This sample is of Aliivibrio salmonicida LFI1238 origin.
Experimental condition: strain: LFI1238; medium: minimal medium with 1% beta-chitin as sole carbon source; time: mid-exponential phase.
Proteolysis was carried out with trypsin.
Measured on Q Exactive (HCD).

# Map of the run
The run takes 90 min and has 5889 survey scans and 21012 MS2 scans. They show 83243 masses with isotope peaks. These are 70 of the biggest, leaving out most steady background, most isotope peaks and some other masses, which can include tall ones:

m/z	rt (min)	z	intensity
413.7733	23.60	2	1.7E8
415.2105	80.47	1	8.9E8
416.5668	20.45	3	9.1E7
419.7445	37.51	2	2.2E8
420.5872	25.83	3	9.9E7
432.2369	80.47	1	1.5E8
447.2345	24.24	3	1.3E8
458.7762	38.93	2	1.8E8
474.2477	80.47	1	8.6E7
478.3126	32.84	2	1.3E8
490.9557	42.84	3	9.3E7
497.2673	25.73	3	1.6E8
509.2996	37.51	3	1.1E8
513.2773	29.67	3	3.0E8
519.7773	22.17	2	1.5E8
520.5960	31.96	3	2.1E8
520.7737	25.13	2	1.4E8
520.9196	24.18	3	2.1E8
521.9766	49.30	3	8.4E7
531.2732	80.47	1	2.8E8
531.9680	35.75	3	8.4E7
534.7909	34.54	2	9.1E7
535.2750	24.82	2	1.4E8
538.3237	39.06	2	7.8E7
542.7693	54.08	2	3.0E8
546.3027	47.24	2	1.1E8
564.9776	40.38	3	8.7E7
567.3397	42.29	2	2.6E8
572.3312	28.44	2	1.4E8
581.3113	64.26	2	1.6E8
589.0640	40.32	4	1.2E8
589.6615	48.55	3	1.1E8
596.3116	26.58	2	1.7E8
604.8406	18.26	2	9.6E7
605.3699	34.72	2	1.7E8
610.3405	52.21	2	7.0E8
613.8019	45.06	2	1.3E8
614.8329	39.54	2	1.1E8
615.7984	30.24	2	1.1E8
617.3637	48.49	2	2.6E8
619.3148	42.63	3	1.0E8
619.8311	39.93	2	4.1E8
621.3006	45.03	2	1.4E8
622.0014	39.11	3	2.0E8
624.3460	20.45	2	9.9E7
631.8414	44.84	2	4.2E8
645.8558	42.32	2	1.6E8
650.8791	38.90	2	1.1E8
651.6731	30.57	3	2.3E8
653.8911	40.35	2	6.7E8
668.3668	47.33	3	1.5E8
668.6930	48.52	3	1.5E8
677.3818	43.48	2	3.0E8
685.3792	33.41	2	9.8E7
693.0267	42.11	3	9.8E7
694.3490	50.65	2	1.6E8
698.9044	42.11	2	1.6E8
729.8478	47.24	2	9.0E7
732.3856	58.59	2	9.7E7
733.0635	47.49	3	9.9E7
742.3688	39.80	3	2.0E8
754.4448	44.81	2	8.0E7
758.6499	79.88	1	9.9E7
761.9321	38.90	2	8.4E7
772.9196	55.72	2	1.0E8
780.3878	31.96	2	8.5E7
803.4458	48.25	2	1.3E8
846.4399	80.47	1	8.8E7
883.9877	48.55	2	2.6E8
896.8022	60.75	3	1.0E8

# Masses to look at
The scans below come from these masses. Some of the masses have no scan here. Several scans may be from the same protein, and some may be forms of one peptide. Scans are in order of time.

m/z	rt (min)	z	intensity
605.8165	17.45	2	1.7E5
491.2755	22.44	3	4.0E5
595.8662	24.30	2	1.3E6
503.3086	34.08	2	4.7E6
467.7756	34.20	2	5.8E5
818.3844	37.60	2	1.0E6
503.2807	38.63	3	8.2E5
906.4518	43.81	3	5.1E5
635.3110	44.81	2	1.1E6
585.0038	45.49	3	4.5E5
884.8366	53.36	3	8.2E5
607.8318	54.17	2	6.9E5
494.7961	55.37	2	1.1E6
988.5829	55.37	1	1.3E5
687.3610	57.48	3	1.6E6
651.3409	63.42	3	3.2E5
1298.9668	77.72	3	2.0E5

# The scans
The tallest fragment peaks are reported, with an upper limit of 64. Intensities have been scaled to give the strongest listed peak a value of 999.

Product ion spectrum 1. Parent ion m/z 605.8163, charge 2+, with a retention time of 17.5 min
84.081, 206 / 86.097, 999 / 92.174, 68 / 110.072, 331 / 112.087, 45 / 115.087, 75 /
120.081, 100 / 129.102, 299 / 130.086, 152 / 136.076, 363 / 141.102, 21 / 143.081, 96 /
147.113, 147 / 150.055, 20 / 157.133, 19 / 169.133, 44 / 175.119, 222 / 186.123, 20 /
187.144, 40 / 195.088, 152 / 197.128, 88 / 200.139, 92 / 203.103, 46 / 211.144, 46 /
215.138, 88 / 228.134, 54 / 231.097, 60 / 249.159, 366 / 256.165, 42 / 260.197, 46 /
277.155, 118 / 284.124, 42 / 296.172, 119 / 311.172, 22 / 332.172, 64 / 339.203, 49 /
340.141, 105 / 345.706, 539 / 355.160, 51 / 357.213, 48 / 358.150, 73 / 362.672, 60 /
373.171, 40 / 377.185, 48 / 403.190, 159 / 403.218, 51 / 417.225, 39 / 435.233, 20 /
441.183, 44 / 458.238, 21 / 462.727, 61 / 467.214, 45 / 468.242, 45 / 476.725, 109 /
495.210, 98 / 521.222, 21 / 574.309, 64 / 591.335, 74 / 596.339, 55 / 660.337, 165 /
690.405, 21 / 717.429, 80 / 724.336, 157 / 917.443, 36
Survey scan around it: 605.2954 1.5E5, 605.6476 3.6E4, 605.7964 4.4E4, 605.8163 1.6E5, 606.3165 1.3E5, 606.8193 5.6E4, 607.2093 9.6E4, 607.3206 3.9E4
Peptide matches:
1. YIEDVPYRR (uncertain, 60%)
Protein: Membrane protein (VSAL_I2472, B6EKA2), if the peptide is right
Matched peaks: 175.12 is y1 | 591.34 is y4 | 296.17 is y4^2+ | 690.41 is y5 | 345.71 is y5^2+ | 403.22 is y6^2+ | 277.16 is b2 | 521.22 is b4 | 574.31 is y4-NH3 | 917.44 is y7-NH3 | 249.16 is a2 | 169.13 is int(VP-CO) | 197.13 is int(VP) | 417.23 is int(PYR) | 86.10 is imm(L/I) | 112.09 is imm(R-NH3) | 136.08 is imm(Y)
Likely also present: AAITEPSVM[Oxidation]M[Oxidation]K [z=2] - 143.08 is b2 | 147.11 is y1 | 256.17 is b3 | 357.21 is b4 | 441.18 is y3 | 724.34 is y6

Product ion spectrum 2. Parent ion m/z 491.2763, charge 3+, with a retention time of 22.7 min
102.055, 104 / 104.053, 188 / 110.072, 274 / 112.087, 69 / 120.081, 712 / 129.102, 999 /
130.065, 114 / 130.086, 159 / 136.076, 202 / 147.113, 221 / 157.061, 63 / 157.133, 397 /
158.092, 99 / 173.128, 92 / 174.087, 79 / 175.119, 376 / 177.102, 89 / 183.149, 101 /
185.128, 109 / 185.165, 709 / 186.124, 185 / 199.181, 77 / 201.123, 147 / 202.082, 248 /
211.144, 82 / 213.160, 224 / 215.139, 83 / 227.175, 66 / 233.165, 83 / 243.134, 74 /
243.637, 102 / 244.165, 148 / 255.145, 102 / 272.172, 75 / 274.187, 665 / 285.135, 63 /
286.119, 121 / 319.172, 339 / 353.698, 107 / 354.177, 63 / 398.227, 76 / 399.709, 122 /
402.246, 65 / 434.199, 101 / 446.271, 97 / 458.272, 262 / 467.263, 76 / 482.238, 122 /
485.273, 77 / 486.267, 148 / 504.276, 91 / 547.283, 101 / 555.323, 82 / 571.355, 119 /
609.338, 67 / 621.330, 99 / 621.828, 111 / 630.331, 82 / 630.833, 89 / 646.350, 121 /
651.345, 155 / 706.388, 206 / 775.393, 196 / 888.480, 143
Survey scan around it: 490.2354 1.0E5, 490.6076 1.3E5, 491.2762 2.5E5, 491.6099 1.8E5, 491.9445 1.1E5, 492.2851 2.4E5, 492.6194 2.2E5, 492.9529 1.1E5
Peptide matches:
1. LVEGGKIEVLDGSR (secure, 99%)
Protein: Plasmid partition protein (VSAL_II1104, B6EPZ2)
Matched peaks: 175.12 is y1 | 319.17 is y3 | 434.20 is y4 | 547.28 is y5 | 646.35 is y6 | 775.39 is y7 | 888.48 is y8 | 630.33 is y12^2+ | 213.16 is b2 | 158.09 is y1-NH3 | 621.33 is y12-H2O^2+ | 185.17 is a2 | 485.27 is p-H2O^3+ | 102.06 is imm(E) | 112.09 is imm(R-NH3) | 621.83 is y12-H2O^2+ M+1 | 630.83 is y12^2+ M+1

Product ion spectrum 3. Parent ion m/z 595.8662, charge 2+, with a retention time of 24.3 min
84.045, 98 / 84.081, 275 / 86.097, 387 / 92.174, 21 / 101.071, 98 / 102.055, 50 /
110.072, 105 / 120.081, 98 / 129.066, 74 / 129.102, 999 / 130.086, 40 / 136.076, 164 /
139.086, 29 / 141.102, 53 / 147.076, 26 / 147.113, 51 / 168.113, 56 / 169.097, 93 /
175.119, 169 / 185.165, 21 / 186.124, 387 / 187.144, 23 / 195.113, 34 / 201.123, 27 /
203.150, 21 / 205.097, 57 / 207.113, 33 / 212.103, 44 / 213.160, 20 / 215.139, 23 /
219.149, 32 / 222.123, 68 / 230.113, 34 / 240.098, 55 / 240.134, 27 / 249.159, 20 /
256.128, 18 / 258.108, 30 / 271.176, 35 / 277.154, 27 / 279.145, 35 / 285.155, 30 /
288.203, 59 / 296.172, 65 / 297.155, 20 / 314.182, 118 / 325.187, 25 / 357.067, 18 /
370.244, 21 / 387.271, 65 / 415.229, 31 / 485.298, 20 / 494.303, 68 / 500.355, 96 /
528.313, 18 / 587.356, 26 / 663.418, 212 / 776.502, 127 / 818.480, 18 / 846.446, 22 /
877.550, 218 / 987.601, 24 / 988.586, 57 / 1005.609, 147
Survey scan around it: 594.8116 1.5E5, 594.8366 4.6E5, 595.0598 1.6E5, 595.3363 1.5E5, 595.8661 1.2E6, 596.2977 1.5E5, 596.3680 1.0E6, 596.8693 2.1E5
Peptide matches:
1. GKQTLYLVIR (secure, 99%)
Protein: peptidase Do (VSAL_I2667, B6ELY8)
Matched peaks: 175.12 is y1 | 288.20 is y2 | 387.27 is y3 | 500.36 is y4 | 663.42 is y5 | 776.50 is y6 | 877.55 is y7 | 1005.61 is y8 | 186.12 is b2 | 314.18 is b3 | 415.23 is b4 | 528.31 is b5 | 271.18 is y2-NH3 | 370.24 is y3-NH3 | 987.60 is y8-H2O | 988.59 is y8-NH3 | 494.30 is y8-H2O^2+ | 168.11 is b2-H2O | 169.10 is b2-NH3 | 296.17 is b3-H2O | 297.16 is b3-NH3 | 587.36 is p-NH3^2+ | 185.17 is int(LV-CO) | 187.14 is int(TL-CO) | 212.10 is int(QT-H2O) | 213.16 is int(LV) | 215.14 is int(TL) | 230.11 is int(QT) | 249.16 is int(LY-CO) | 277.15 is int(LY) | 84.05 is imm(Q-NH3) | 84.08 is imm(K-NH3) | 86.10 is imm(L/I) | 101.07 is imm(Q) | 136.08 is imm(Y)

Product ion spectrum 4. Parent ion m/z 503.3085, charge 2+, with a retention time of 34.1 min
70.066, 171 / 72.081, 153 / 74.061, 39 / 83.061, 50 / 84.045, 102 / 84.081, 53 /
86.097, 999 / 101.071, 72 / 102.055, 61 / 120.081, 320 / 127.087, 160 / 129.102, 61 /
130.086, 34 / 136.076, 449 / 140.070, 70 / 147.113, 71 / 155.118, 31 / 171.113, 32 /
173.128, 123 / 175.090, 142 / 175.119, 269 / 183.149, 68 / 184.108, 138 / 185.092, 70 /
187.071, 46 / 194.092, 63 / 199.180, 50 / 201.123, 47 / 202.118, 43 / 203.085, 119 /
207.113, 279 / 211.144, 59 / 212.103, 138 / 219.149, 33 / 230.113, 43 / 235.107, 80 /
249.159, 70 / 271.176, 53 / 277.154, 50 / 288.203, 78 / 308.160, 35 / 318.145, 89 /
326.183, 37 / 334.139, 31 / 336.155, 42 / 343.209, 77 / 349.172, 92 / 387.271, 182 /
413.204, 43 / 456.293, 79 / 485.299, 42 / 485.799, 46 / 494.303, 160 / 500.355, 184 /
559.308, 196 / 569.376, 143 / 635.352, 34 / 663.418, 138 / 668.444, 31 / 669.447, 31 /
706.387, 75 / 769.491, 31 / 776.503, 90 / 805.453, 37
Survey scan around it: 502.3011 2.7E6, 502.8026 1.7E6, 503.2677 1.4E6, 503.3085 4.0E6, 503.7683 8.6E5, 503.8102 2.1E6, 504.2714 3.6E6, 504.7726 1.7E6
Relative to scan 3, this peptide measures about 185.12 Da lighter. Shared peaks include scan 3's y1, y2, y3, y4, y5 and y6. Moved by the same mass: scan 3's b4 to 230.11 (b2 here).
Peptide matches:
1. QTLYLVIR (secure, 99%)
Protein: peptidase Do (VSAL_I2667, B6ELY8)
Matched peaks: 175.12 is y1 | 288.20 is y2 | 387.27 is y3 | 500.36 is y4 | 663.42 is y5 | 776.50 is y6 | 230.11 is b2 | 271.18 is y2-NH3 | 212.10 is b2-H2O | 101.07 is a1 | 202.12 is a2 | 494.30 is p-H2O^2+ | 249.16 is int(LY-CO) | 277.15 is int(LY) | 72.08 is imm(V) | 74.06 is imm(T) | 84.05 is imm(Q-NH3) | 86.10 is imm(L/I) | 136.08 is imm(Y)

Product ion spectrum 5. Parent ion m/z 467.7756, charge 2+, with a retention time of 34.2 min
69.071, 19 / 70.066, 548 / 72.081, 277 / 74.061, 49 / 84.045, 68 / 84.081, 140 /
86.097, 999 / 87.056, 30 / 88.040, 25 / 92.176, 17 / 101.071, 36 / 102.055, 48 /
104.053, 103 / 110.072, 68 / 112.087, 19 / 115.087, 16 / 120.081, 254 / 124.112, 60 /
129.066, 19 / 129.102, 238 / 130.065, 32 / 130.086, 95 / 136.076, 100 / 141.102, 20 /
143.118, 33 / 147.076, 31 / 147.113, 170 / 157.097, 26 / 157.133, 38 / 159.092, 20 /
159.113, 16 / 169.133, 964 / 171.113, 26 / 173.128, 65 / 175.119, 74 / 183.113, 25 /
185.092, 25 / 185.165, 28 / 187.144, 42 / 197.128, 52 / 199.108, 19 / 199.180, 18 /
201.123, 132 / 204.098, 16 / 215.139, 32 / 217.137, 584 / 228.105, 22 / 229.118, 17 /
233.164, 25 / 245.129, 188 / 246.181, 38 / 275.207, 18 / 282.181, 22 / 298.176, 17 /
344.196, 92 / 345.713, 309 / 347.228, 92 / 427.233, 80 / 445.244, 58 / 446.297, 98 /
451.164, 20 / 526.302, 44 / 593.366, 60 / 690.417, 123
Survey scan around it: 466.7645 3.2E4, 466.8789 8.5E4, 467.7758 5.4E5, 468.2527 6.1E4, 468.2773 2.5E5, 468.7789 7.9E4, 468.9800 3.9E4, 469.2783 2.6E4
Peptide matches:
1. LMPFVTVK (secure, 99%)
Protein: PilZ domain-containing protein (VSAL_II0596, B6ERL7)
Matched peaks: 147.11 is y1 | 246.18 is y2 | 347.23 is y3 | 446.30 is y4 | 593.37 is y5 | 690.42 is y6 | 345.71 is y6^2+ | 245.13 is b2 | 129.10 is y1-H2O | 130.09 is y1-NH3 | 215.14 is y4-NH3^2+ | 217.14 is a2 | 173.13 is int(VT-CO) | 183.11 is int(VT-H2O) | 201.12 is int(VT) | 344.20 is int(PFV) | 445.24 is int(PFVT) | 70.07 is imm(P) | 72.08 is imm(V) | 74.06 is imm(T) | 84.08 is imm(K-NH3) | 86.10 is imm(L/I) | 104.05 is imm(M) | 120.08 is imm(F)

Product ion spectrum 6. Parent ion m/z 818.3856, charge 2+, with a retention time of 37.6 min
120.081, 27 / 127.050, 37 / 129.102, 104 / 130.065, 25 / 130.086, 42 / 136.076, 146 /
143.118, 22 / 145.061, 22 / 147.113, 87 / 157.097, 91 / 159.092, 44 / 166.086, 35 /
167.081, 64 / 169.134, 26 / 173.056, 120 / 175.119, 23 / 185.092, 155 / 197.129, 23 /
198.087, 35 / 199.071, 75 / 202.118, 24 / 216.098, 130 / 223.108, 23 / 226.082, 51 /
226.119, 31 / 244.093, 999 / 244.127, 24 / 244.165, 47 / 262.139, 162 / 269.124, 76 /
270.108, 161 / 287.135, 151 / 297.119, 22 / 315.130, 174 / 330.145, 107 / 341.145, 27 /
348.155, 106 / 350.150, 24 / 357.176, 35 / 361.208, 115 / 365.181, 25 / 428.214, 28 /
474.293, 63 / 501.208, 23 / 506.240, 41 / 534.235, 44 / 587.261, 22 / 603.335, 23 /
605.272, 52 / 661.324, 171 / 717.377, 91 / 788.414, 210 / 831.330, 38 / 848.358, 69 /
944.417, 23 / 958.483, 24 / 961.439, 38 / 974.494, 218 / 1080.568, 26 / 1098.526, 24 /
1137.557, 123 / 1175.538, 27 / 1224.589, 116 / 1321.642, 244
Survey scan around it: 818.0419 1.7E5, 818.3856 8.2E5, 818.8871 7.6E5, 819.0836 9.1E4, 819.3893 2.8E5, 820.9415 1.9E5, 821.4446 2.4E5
Peptide matches:
1. GDAAPSYWANEIVDK (secure, 99%)
Protein: Membrane protein (VSAL_I2472, B6EKA2)
Matched peaks: 147.11 is y1 | 262.14 is y2 | 361.21 is y3 | 474.29 is y4 | 603.34 is y5 | 717.38 is y6 | 788.41 is y7 | 974.49 is y8 | 1137.56 is y9 | 1224.59 is y10 | 1321.64 is y11 | 661.32 is y11^2+ | 173.06 is b2 | 244.09 is b3 | 315.13 is b4 | 848.36 is b8 | 129.10 is y1-H2O | 130.09 is y1-NH3 | 244.13 is y2-H2O | 226.08 is b3-H2O | 297.12 is b4-H2O | 145.06 is a2 | 216.10 is a3 | 287.14 is a4 | 157.10 is int(PS-CO) | 167.08 is int(PS-H2O) | 185.09 is int(PS) | 330.15 is int(PSY-H2O) | 348.16 is int(PSY) | 350.15 is int(YW) | 357.18 is int(NEI) | 428.21 is int(ANEI) | 501.21 is int(WANE) | 534.24 is int(PSYW) | 605.27 is int(PSYWA) | 136.08 is imm(Y) | 159.09 is imm(W)

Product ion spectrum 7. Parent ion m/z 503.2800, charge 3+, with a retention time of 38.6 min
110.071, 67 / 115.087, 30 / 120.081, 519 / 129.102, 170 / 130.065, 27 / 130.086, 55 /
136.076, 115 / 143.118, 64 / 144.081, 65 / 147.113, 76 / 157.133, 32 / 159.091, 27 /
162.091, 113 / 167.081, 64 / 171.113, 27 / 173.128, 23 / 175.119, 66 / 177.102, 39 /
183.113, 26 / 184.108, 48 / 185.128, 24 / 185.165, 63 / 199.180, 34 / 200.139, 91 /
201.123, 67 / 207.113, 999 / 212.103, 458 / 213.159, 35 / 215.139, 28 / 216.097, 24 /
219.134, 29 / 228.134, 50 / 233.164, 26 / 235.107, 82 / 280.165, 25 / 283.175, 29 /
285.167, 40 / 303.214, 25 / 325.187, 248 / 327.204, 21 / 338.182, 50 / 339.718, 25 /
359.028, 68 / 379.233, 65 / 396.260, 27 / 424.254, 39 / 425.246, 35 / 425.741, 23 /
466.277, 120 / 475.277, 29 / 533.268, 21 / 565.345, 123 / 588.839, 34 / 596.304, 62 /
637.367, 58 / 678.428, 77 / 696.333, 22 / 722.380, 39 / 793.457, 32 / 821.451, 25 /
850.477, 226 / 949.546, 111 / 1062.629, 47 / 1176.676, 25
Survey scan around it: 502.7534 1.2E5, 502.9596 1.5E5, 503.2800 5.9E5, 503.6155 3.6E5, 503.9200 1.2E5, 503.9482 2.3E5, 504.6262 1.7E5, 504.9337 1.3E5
Peptide matches:
1. SFPNLVGDIVYRK (secure, 99%)
Protein: PilZ domain-containing protein (VSAL_II0596, B6ERL7)
Matched peaks: 147.11 is y1 | 303.21 is y2 | 466.28 is y3 | 565.35 is y4 | 283.18 is y4^2+ | 678.43 is y5 | 339.72 is y5^2+ | 793.46 is y6 | 850.48 is y7 | 425.74 is y7^2+ | 949.55 is y8 | 475.28 is y8^2+ | 1062.63 is y9 | 1176.68 is y10 | 588.84 is y10^2+ | 637.37 is y11^2+ | 425.25 is y11^3+ | 235.11 is b2 | 129.10 is y1-H2O | 130.09 is y1-NH3 | 207.11 is a2 | 184.11 is int(PN-CO) | 185.17 is int(LV-CO) | 200.14 is int(NL-CO) | 212.10 is int(PN) | 213.16 is int(LV) | 228.13 is int(NL) | 325.19 is int(PNL) | 327.20 is int(NLV) | 424.25 is int(PNLV) | 596.30 is int(PNLVGD) | 120.08 is imm(F) | 136.08 is imm(Y)

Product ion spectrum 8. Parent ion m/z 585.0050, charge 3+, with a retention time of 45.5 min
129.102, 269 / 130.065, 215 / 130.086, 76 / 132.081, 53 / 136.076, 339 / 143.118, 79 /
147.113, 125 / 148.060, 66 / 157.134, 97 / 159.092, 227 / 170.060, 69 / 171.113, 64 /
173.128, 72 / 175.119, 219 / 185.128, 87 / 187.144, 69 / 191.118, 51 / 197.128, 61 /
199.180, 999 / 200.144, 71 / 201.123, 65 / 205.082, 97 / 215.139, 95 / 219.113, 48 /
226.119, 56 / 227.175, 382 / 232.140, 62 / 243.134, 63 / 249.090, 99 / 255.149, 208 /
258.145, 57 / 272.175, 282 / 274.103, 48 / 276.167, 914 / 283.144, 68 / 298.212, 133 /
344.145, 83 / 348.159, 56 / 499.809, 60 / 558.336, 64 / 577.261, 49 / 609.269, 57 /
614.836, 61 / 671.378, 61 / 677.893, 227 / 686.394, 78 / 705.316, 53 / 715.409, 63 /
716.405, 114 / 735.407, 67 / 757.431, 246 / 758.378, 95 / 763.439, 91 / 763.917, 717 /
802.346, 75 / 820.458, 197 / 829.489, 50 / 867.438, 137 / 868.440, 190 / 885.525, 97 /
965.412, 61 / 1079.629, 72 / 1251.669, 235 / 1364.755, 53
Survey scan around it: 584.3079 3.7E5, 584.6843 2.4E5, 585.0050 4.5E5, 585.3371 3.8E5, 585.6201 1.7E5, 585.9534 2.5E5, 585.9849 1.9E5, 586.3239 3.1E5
Peptide matches:
1. LLGDTLLRLPGVNDTR (probable, 90%)
Protein: Leucine-responsive regulatory protein (lrp, B6ENN1)
Matched peaks: 175.12 is y1 | 276.17 is y2 | 758.38 is y7 | 677.89 is y12^2+ | 735.41 is y13^2+ | 763.92 is y14^2+ | 820.46 is y15^2+ | 227.18 is b2 | 199.18 is a2 | 143.12 is int(LG-CO) | 171.11 is int(LG) | 187.14 is int(TL-CO) | 197.13 is int(TL-H2O) | 215.14 is int(TL) | 274.10 is int(GDT)
Likely also present: LLALIDDLKAQGVNIR [z=3] - 298.21 is b3 | 558.34 is y5 | 686.39 is y6 | 757.43 is y7 | 885.53 is y8

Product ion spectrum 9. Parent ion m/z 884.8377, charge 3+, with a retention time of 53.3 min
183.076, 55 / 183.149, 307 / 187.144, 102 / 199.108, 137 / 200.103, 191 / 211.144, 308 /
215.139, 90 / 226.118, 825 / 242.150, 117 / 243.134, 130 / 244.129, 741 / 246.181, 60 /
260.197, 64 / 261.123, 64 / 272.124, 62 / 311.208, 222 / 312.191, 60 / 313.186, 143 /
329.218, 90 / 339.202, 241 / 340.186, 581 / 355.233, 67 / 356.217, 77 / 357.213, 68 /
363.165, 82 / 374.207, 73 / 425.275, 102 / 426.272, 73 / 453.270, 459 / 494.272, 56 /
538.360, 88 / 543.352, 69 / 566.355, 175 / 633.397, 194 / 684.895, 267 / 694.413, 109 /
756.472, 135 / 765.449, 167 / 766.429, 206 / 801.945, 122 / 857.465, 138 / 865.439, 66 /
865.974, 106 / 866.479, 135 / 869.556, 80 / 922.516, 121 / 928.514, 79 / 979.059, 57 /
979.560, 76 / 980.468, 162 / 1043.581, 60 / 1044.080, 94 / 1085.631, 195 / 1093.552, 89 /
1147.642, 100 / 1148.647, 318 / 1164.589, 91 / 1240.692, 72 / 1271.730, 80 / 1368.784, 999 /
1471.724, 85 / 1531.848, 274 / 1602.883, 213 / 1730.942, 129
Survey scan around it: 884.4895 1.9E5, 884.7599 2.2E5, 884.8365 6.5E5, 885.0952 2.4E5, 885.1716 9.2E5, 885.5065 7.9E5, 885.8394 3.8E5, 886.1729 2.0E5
Peptide matches:
1. AATLPLELLQAYPSVSEIGRPTVVK (secure, 99%)
Protein: Plasmid partition protein (VSAL_II1104, B6EPZ2)
Matched peaks: 246.18 is y2 | 543.35 is y5 | 756.47 is y7 | 869.56 is y8 | 1085.63 is y10 | 1271.73 is y12 | 1368.78 is y13 | 684.90 is y13^2+ | 1531.85 is y14 | 766.43 is y14^2+ | 1602.88 is y15 | 801.95 is y15^2+ | 1730.94 is y16 | 865.97 is y16^2+ | 922.52 is y17^2+ | 979.06 is y18^2+ | 1043.58 is y19^2+ | 1148.65 is y21^2+ | 244.13 is b3 | 357.21 is b4 | 215.14 is y4-NH3^2+ | 426.27 is y8-H2O^2+ | 857.47 is y16-NH3^2+ | 226.12 is b3-H2O | 339.20 is b4-H2O | 329.22 is a4 | 183.15 is int(LP-CO) | 199.11 is int(PT) | 200.10 is int(QA) | 211.14 is int(LP) | 242.15 is int(LQ) | 243.13 is int(LE) | 261.12 is int(YP) | 312.19 is int(TLP) | 313.19 is int(LQA) | 340.19 is int(PLE) | 355.23 is int(LLQ) | 356.22 is int(LEL) | 363.17 is int(QAY) | 425.28 is int(TLPL) | 453.27 is int(LPLE) | 566.36 is int(PLELL) | 694.41 is int(PLELLQ) | 866.48 is y16^2+ M+1 | 979.56 is y18^2+ M+1 | 1044.08 is y19^2+ M+1
Likely also present: AHYVLM[Oxidation]NVESEQAAIDELETAFR [z=3] - 494.27 is y4 | 865.44 is y7 | 980.47 is y8 | 1093.55 is y9 | 1164.59 is y10

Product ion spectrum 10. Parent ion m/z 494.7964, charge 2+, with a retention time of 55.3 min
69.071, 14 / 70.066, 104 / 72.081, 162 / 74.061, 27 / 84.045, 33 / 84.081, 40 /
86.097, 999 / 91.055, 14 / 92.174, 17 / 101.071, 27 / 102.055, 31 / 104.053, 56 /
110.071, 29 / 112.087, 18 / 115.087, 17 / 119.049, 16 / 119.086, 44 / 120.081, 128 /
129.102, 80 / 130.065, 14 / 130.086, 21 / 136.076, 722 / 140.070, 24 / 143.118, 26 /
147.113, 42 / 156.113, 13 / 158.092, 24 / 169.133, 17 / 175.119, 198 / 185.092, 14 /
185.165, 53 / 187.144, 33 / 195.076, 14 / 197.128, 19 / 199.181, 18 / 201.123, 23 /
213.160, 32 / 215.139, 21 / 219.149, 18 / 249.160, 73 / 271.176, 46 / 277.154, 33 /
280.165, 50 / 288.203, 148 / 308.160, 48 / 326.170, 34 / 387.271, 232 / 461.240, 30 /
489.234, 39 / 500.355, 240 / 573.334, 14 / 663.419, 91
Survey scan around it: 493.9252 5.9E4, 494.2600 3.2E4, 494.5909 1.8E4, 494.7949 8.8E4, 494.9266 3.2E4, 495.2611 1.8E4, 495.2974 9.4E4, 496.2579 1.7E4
Against scan 4, this peptide measures about 17.02 Da lighter. Shared peaks include that scan's y1, y2, y3, y4 and y5.
Peptide matches:
1. [Gln->pyro-Glu]-QTLYLVIR (secure, 99%)
Protein: peptidase Do (VSAL_I2667, B6ELY8)
Matched peaks: 175.12 is y1 | 288.20 is y2 | 387.27 is y3 | 500.36 is y4 | 663.42 is y5 | 326.17 is b3 | 489.23 is b4 | 158.09 is y1-NH3 | 271.18 is y2-NH3 | 195.08 is b2-H2O | 308.16 is b3-H2O | 84.05 is a1 | 185.09 is a2 | 461.24 is a4 | 185.17 is int(LV-CO) | 187.14 is int(TL-CO) | 197.13 is int(TL-H2O) | 213.16 is int(LV) | 215.14 is int(TL) | 249.16 is int(LY-CO) | 277.15 is int(LY) | 72.08 is imm(V) | 74.06 is imm(T) | 86.10 is imm(L/I) | 101.07 is imm(Q) | 112.09 is imm(R-NH3) | 136.08 is imm(Y)

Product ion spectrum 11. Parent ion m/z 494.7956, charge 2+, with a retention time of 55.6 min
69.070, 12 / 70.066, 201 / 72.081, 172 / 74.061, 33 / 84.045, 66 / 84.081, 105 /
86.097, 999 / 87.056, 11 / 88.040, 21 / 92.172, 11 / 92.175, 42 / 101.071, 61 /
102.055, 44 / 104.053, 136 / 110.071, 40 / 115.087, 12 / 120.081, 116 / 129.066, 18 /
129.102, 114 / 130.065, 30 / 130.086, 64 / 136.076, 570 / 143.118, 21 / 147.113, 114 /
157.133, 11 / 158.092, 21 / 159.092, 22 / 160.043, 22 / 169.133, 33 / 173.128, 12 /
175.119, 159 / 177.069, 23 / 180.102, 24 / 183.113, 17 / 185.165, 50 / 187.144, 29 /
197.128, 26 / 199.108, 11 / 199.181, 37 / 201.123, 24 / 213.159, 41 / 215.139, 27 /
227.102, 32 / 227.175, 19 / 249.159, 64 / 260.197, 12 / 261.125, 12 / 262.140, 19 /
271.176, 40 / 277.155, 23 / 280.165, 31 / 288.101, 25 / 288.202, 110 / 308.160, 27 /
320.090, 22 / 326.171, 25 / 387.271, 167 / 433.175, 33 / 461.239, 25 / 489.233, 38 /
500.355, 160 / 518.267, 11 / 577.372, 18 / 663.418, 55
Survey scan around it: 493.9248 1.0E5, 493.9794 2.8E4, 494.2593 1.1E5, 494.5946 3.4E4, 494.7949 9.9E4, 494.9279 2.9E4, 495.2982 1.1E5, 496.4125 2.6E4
The same precursor as scan 10 and at about the same time. Shared peaks include that scan's b3, b4, y1, y2, y3, y4 and y5.
Peptide matches:
1. [Gln->pyro-Glu]-QTLYLVIR (secure, 99%)
Protein: peptidase Do (VSAL_I2667, B6ELY8)
Matched peaks: 175.12 is y1 | 288.20 is y2 | 387.27 is y3 | 500.36 is y4 | 663.42 is y5 | 326.17 is b3 | 489.23 is b4 | 158.09 is y1-NH3 | 271.18 is y2-NH3 | 308.16 is b3-H2O | 84.05 is a1 | 461.24 is a4 | 185.17 is int(LV-CO) | 187.14 is int(TL-CO) | 197.13 is int(TL-H2O) | 213.16 is int(LV) | 215.14 is int(TL) | 249.16 is int(LY-CO) | 277.16 is int(LY) | 72.08 is imm(V) | 74.06 is imm(T) | 86.10 is imm(L/I) | 101.07 is imm(Q) | 136.08 is imm(Y)

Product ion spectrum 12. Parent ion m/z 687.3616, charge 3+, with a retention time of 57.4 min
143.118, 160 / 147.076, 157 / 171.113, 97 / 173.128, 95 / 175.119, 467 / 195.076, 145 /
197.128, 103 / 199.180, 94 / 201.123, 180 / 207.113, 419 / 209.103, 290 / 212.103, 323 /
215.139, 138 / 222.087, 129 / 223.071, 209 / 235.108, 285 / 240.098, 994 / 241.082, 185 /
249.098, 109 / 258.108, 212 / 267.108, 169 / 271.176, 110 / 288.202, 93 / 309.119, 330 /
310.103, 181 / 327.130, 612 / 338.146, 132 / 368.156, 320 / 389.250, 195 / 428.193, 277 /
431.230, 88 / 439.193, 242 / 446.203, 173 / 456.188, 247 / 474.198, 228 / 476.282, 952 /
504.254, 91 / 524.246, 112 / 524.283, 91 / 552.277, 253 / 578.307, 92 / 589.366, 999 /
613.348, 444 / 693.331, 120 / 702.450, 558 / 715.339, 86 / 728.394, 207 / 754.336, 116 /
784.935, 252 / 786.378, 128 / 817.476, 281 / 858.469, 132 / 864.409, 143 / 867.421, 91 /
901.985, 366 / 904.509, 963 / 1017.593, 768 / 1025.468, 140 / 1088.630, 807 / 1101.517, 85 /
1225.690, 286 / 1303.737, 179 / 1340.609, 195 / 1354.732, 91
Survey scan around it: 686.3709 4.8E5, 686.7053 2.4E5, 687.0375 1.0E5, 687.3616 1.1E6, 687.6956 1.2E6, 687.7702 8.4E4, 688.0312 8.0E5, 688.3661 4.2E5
Peptide matches:
1. EQSFLTEHALSDILSTLR (secure, 99%)
Protein: Plasmid partition protein (VSAL_II1104, B6EPZ2)
Matched peaks: 175.12 is y1 | 288.20 is y2 | 389.25 is y3 | 476.28 is y4 | 589.37 is y5 | 702.45 is y6 | 817.48 is y7 | 904.51 is y8 | 1017.59 is y9 | 1088.63 is y10 | 1225.69 is y11 | 613.35 is y11^2+ | 1354.73 is y12 | 728.39 is y13^2+ | 784.94 is y14^2+ | 858.47 is y15^2+ | 901.99 is y16^2+ | 258.11 is b2 | 271.18 is y2-NH3 | 240.10 is b2-H2O | 241.08 is b2-NH3 | 327.13 is b3-H2O | 474.20 is b4-H2O | 1025.47 is b9-H2O | 1340.61 is b12-H2O | 173.13 is int(LS-CO) | 197.13 is int(LT-H2O) | 201.12 is int(LS) | 207.11 is int(SF-CO) | 209.10 is int(HA) | 215.14 is int(LT) | 235.11 is int(SF) | 249.10 is int(EH-H2O) | 267.11 is int(EH) | 338.15 is int(EHA) | 368.16 is int(TEH) | 439.19 is int(TEHA)

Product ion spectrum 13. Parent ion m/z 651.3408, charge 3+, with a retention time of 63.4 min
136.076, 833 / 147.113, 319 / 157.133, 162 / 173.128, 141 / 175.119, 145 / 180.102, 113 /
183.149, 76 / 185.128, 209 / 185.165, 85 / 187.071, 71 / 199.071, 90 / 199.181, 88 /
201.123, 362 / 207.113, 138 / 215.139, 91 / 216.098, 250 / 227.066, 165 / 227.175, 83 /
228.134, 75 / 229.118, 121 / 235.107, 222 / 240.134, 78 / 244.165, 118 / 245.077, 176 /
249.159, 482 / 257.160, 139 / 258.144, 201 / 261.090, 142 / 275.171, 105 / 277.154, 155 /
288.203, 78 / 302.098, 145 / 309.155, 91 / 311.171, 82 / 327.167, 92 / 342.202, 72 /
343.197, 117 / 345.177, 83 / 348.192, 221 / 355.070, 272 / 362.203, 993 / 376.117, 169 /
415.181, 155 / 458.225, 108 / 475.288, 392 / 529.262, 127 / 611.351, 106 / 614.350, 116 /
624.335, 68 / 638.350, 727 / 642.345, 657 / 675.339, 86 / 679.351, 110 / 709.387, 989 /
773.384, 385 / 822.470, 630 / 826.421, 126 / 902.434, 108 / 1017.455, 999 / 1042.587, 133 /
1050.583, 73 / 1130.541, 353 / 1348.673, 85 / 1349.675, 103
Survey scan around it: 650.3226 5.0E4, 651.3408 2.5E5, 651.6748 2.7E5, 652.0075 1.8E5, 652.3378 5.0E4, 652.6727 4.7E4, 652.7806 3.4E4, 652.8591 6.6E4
Peptide matches:
1. KVDDALMEDILAYISQK (secure, 99%)
Protein: Plasmid partition protein (VSAL_II1104, B6EPZ2)
Matched peaks: 147.11 is y1 | 275.17 is y2 | 362.20 is y3 | 475.29 is y4 | 638.35 is y5 | 709.39 is y6 | 822.47 is y7 | 1050.58 is y9 | 343.20 is b3 | 458.23 is b4 | 529.26 is b5 | 642.35 is b6 | 773.38 is b7 | 902.43 is b8 | 1017.46 is b9 | 1130.54 is b10 | 257.16 is y2-H2O | 258.14 is y2-NH3 | 345.18 is y3-NH3 | 624.34 is b6-H2O | 614.35 is a6 | 157.13 is int(AL-CO) | 173.13 is int(IS-CO) | 185.13 is int(AL) | 187.07 is int(DA) | 199.18 is int(IL-CO) | 201.12 is int(IS) | 207.11 is int(AY-CO) | 216.10 is int(SQ) | 227.07 is int(ED-H2O) | 227.18 is int(IL) | 229.12 is int(DI) | 235.11 is int(AY) | 245.08 is int(ED) | 249.16 is int(YI-CO) | 261.09 is int(ME) | 277.15 is int(YI) | 302.10 is int(DDA) | 342.20 is int(DIL) | 348.19 is int(LAY) | 376.12 is int(MED) | 415.18 is int(DDAL) | 136.08 is imm(Y)

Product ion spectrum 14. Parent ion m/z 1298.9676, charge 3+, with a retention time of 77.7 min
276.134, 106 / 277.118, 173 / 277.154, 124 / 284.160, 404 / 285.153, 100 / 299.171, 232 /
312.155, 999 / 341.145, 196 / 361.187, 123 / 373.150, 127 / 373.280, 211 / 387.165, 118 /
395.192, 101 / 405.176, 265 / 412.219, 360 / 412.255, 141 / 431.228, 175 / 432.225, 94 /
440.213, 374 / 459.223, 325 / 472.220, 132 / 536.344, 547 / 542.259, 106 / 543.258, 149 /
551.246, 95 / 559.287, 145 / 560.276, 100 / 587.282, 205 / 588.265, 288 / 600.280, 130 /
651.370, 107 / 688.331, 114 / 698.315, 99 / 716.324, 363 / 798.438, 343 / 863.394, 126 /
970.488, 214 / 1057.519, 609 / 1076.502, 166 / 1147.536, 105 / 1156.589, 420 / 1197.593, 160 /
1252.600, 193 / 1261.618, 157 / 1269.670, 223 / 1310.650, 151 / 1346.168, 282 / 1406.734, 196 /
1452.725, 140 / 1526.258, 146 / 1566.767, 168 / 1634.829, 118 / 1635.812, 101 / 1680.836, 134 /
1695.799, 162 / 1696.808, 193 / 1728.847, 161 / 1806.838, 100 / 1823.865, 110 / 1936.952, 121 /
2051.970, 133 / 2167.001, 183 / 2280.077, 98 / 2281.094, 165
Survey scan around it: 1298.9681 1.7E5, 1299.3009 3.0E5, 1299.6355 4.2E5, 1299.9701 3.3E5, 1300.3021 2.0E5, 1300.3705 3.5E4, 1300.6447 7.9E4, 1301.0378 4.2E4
Peptide matches:
1. GAPDVFEQFNVAVQLLDDIQEC[Carbamidomethyl]HLVSGDFDYLLK (secure, 99%)
Protein: Leucine-responsive regulatory protein (lrp, B6ENN1)
Matched peaks: 373.28 is y3 | 536.34 is y4 | 651.37 is y5 | 798.44 is y6 | 970.49 is y8 | 1057.52 is y9 | 1156.59 is y10 | 1269.67 is y11 | 1406.73 is y12 | 1566.77 is y13 | 1695.80 is y14 | 1823.87 is y15 | 1936.95 is y16 | 2051.97 is y17 | 2167.00 is y18 | 2280.08 is y19 | 1310.65 is y22^2+ | 1346.17 is y23^2+ | 1452.73 is y25^2+ | 1526.26 is y26^2+ | 341.15 is b4 | 440.21 is b5 | 587.28 is b6 | 716.32 is b7 | 1806.84 is y15-NH3 | 1252.60 is y21-NH3^2+ | 698.32 is b7-H2O | 412.22 is a5 | 559.29 is a6 | 688.33 is a7 | 276.13 is int(QF) | 277.12 is int(FE) | 277.15 is int(YL) | 285.15 is int(NVA) | 299.17 is int(AVQ) | 312.16 is int(PDV) | 361.19 is int(FNV) | 387.17 is int(FEQ-H2O) | 405.18 is int(FEQ) | 412.26 is int(AVQL) | 432.23 is int(FNVA) | 459.22 is int(PDVF) | 588.27 is int(PDVFE) | 1696.81 is y14 M+1 | 2281.09 is y19 M+1

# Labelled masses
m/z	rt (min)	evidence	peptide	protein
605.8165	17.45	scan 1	YIEDVPYRR (uncertain)	Membrane protein (B6EKA2), if the peptide is right
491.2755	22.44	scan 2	LVEGGKIEVLDGSR	Plasmid partition protein (B6EPZ2)
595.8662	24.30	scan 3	GKQTLYLVIR	peptidase Do (B6ELY8)
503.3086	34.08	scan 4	QTLYLVIR	peptidase Do (B6ELY8)
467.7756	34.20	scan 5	LMPFVTVK	PilZ domain-containing protein (B6ERL7)
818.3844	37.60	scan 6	GDAAPSYWANEIVDK	Membrane protein (B6EKA2)
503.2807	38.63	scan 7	SFPNLVGDIVYRK	PilZ domain-containing protein (B6ERL7)
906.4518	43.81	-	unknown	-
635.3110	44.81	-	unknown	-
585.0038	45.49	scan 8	LLGDTLLRLPGVNDTR	lrp
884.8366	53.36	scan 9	AATLPLELLQAYPSVSEIGRPTVVK	Plasmid partition protein (B6EPZ2)
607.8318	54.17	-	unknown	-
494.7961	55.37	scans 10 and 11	[Gln->pyro-Glu]-QTLYLVIR	peptidase Do (B6ELY8)
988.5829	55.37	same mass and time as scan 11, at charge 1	[Gln->pyro-Glu]-QTLYLVIR	peptidase Do (B6ELY8)
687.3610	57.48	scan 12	EQSFLTEHALSDILSTLR	Plasmid partition protein (B6EPZ2)
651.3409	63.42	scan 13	KVDDALMEDILAYISQK	Plasmid partition protein (B6EPZ2)
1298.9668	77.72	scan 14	GAPDVFEQFNVAVQLLDDIQEC[Carbamidomethyl]HLVSGDFDYLLK	lrp

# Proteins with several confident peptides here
- Scans 2, 9, 12 and 13: 4 peptides of Plasmid partition protein (VSAL_II1104, B6EPZ2). These scans cover residues 73-90, 102-115, 194-218 and 306-322 of its 324 residues.
- Scans 3, 4, 10 and 11: 2 peptides of peptidase Do (VSAL_I2667, B6ELY8). These scans cover residues 446-455 of its 455 residues.
- Scans 5 and 7: 2 peptides of PilZ domain-containing protein (VSAL_II0596, B6ERL7). These scans cover residues 28-35 and 63-75 of its 123 residues.
- Scans 8 and 14: 2 peptides of Leucine-responsive regulatory protein (lrp, B6ENN1). These scans cover residues 84-117 and 129-144 of its 163 residues.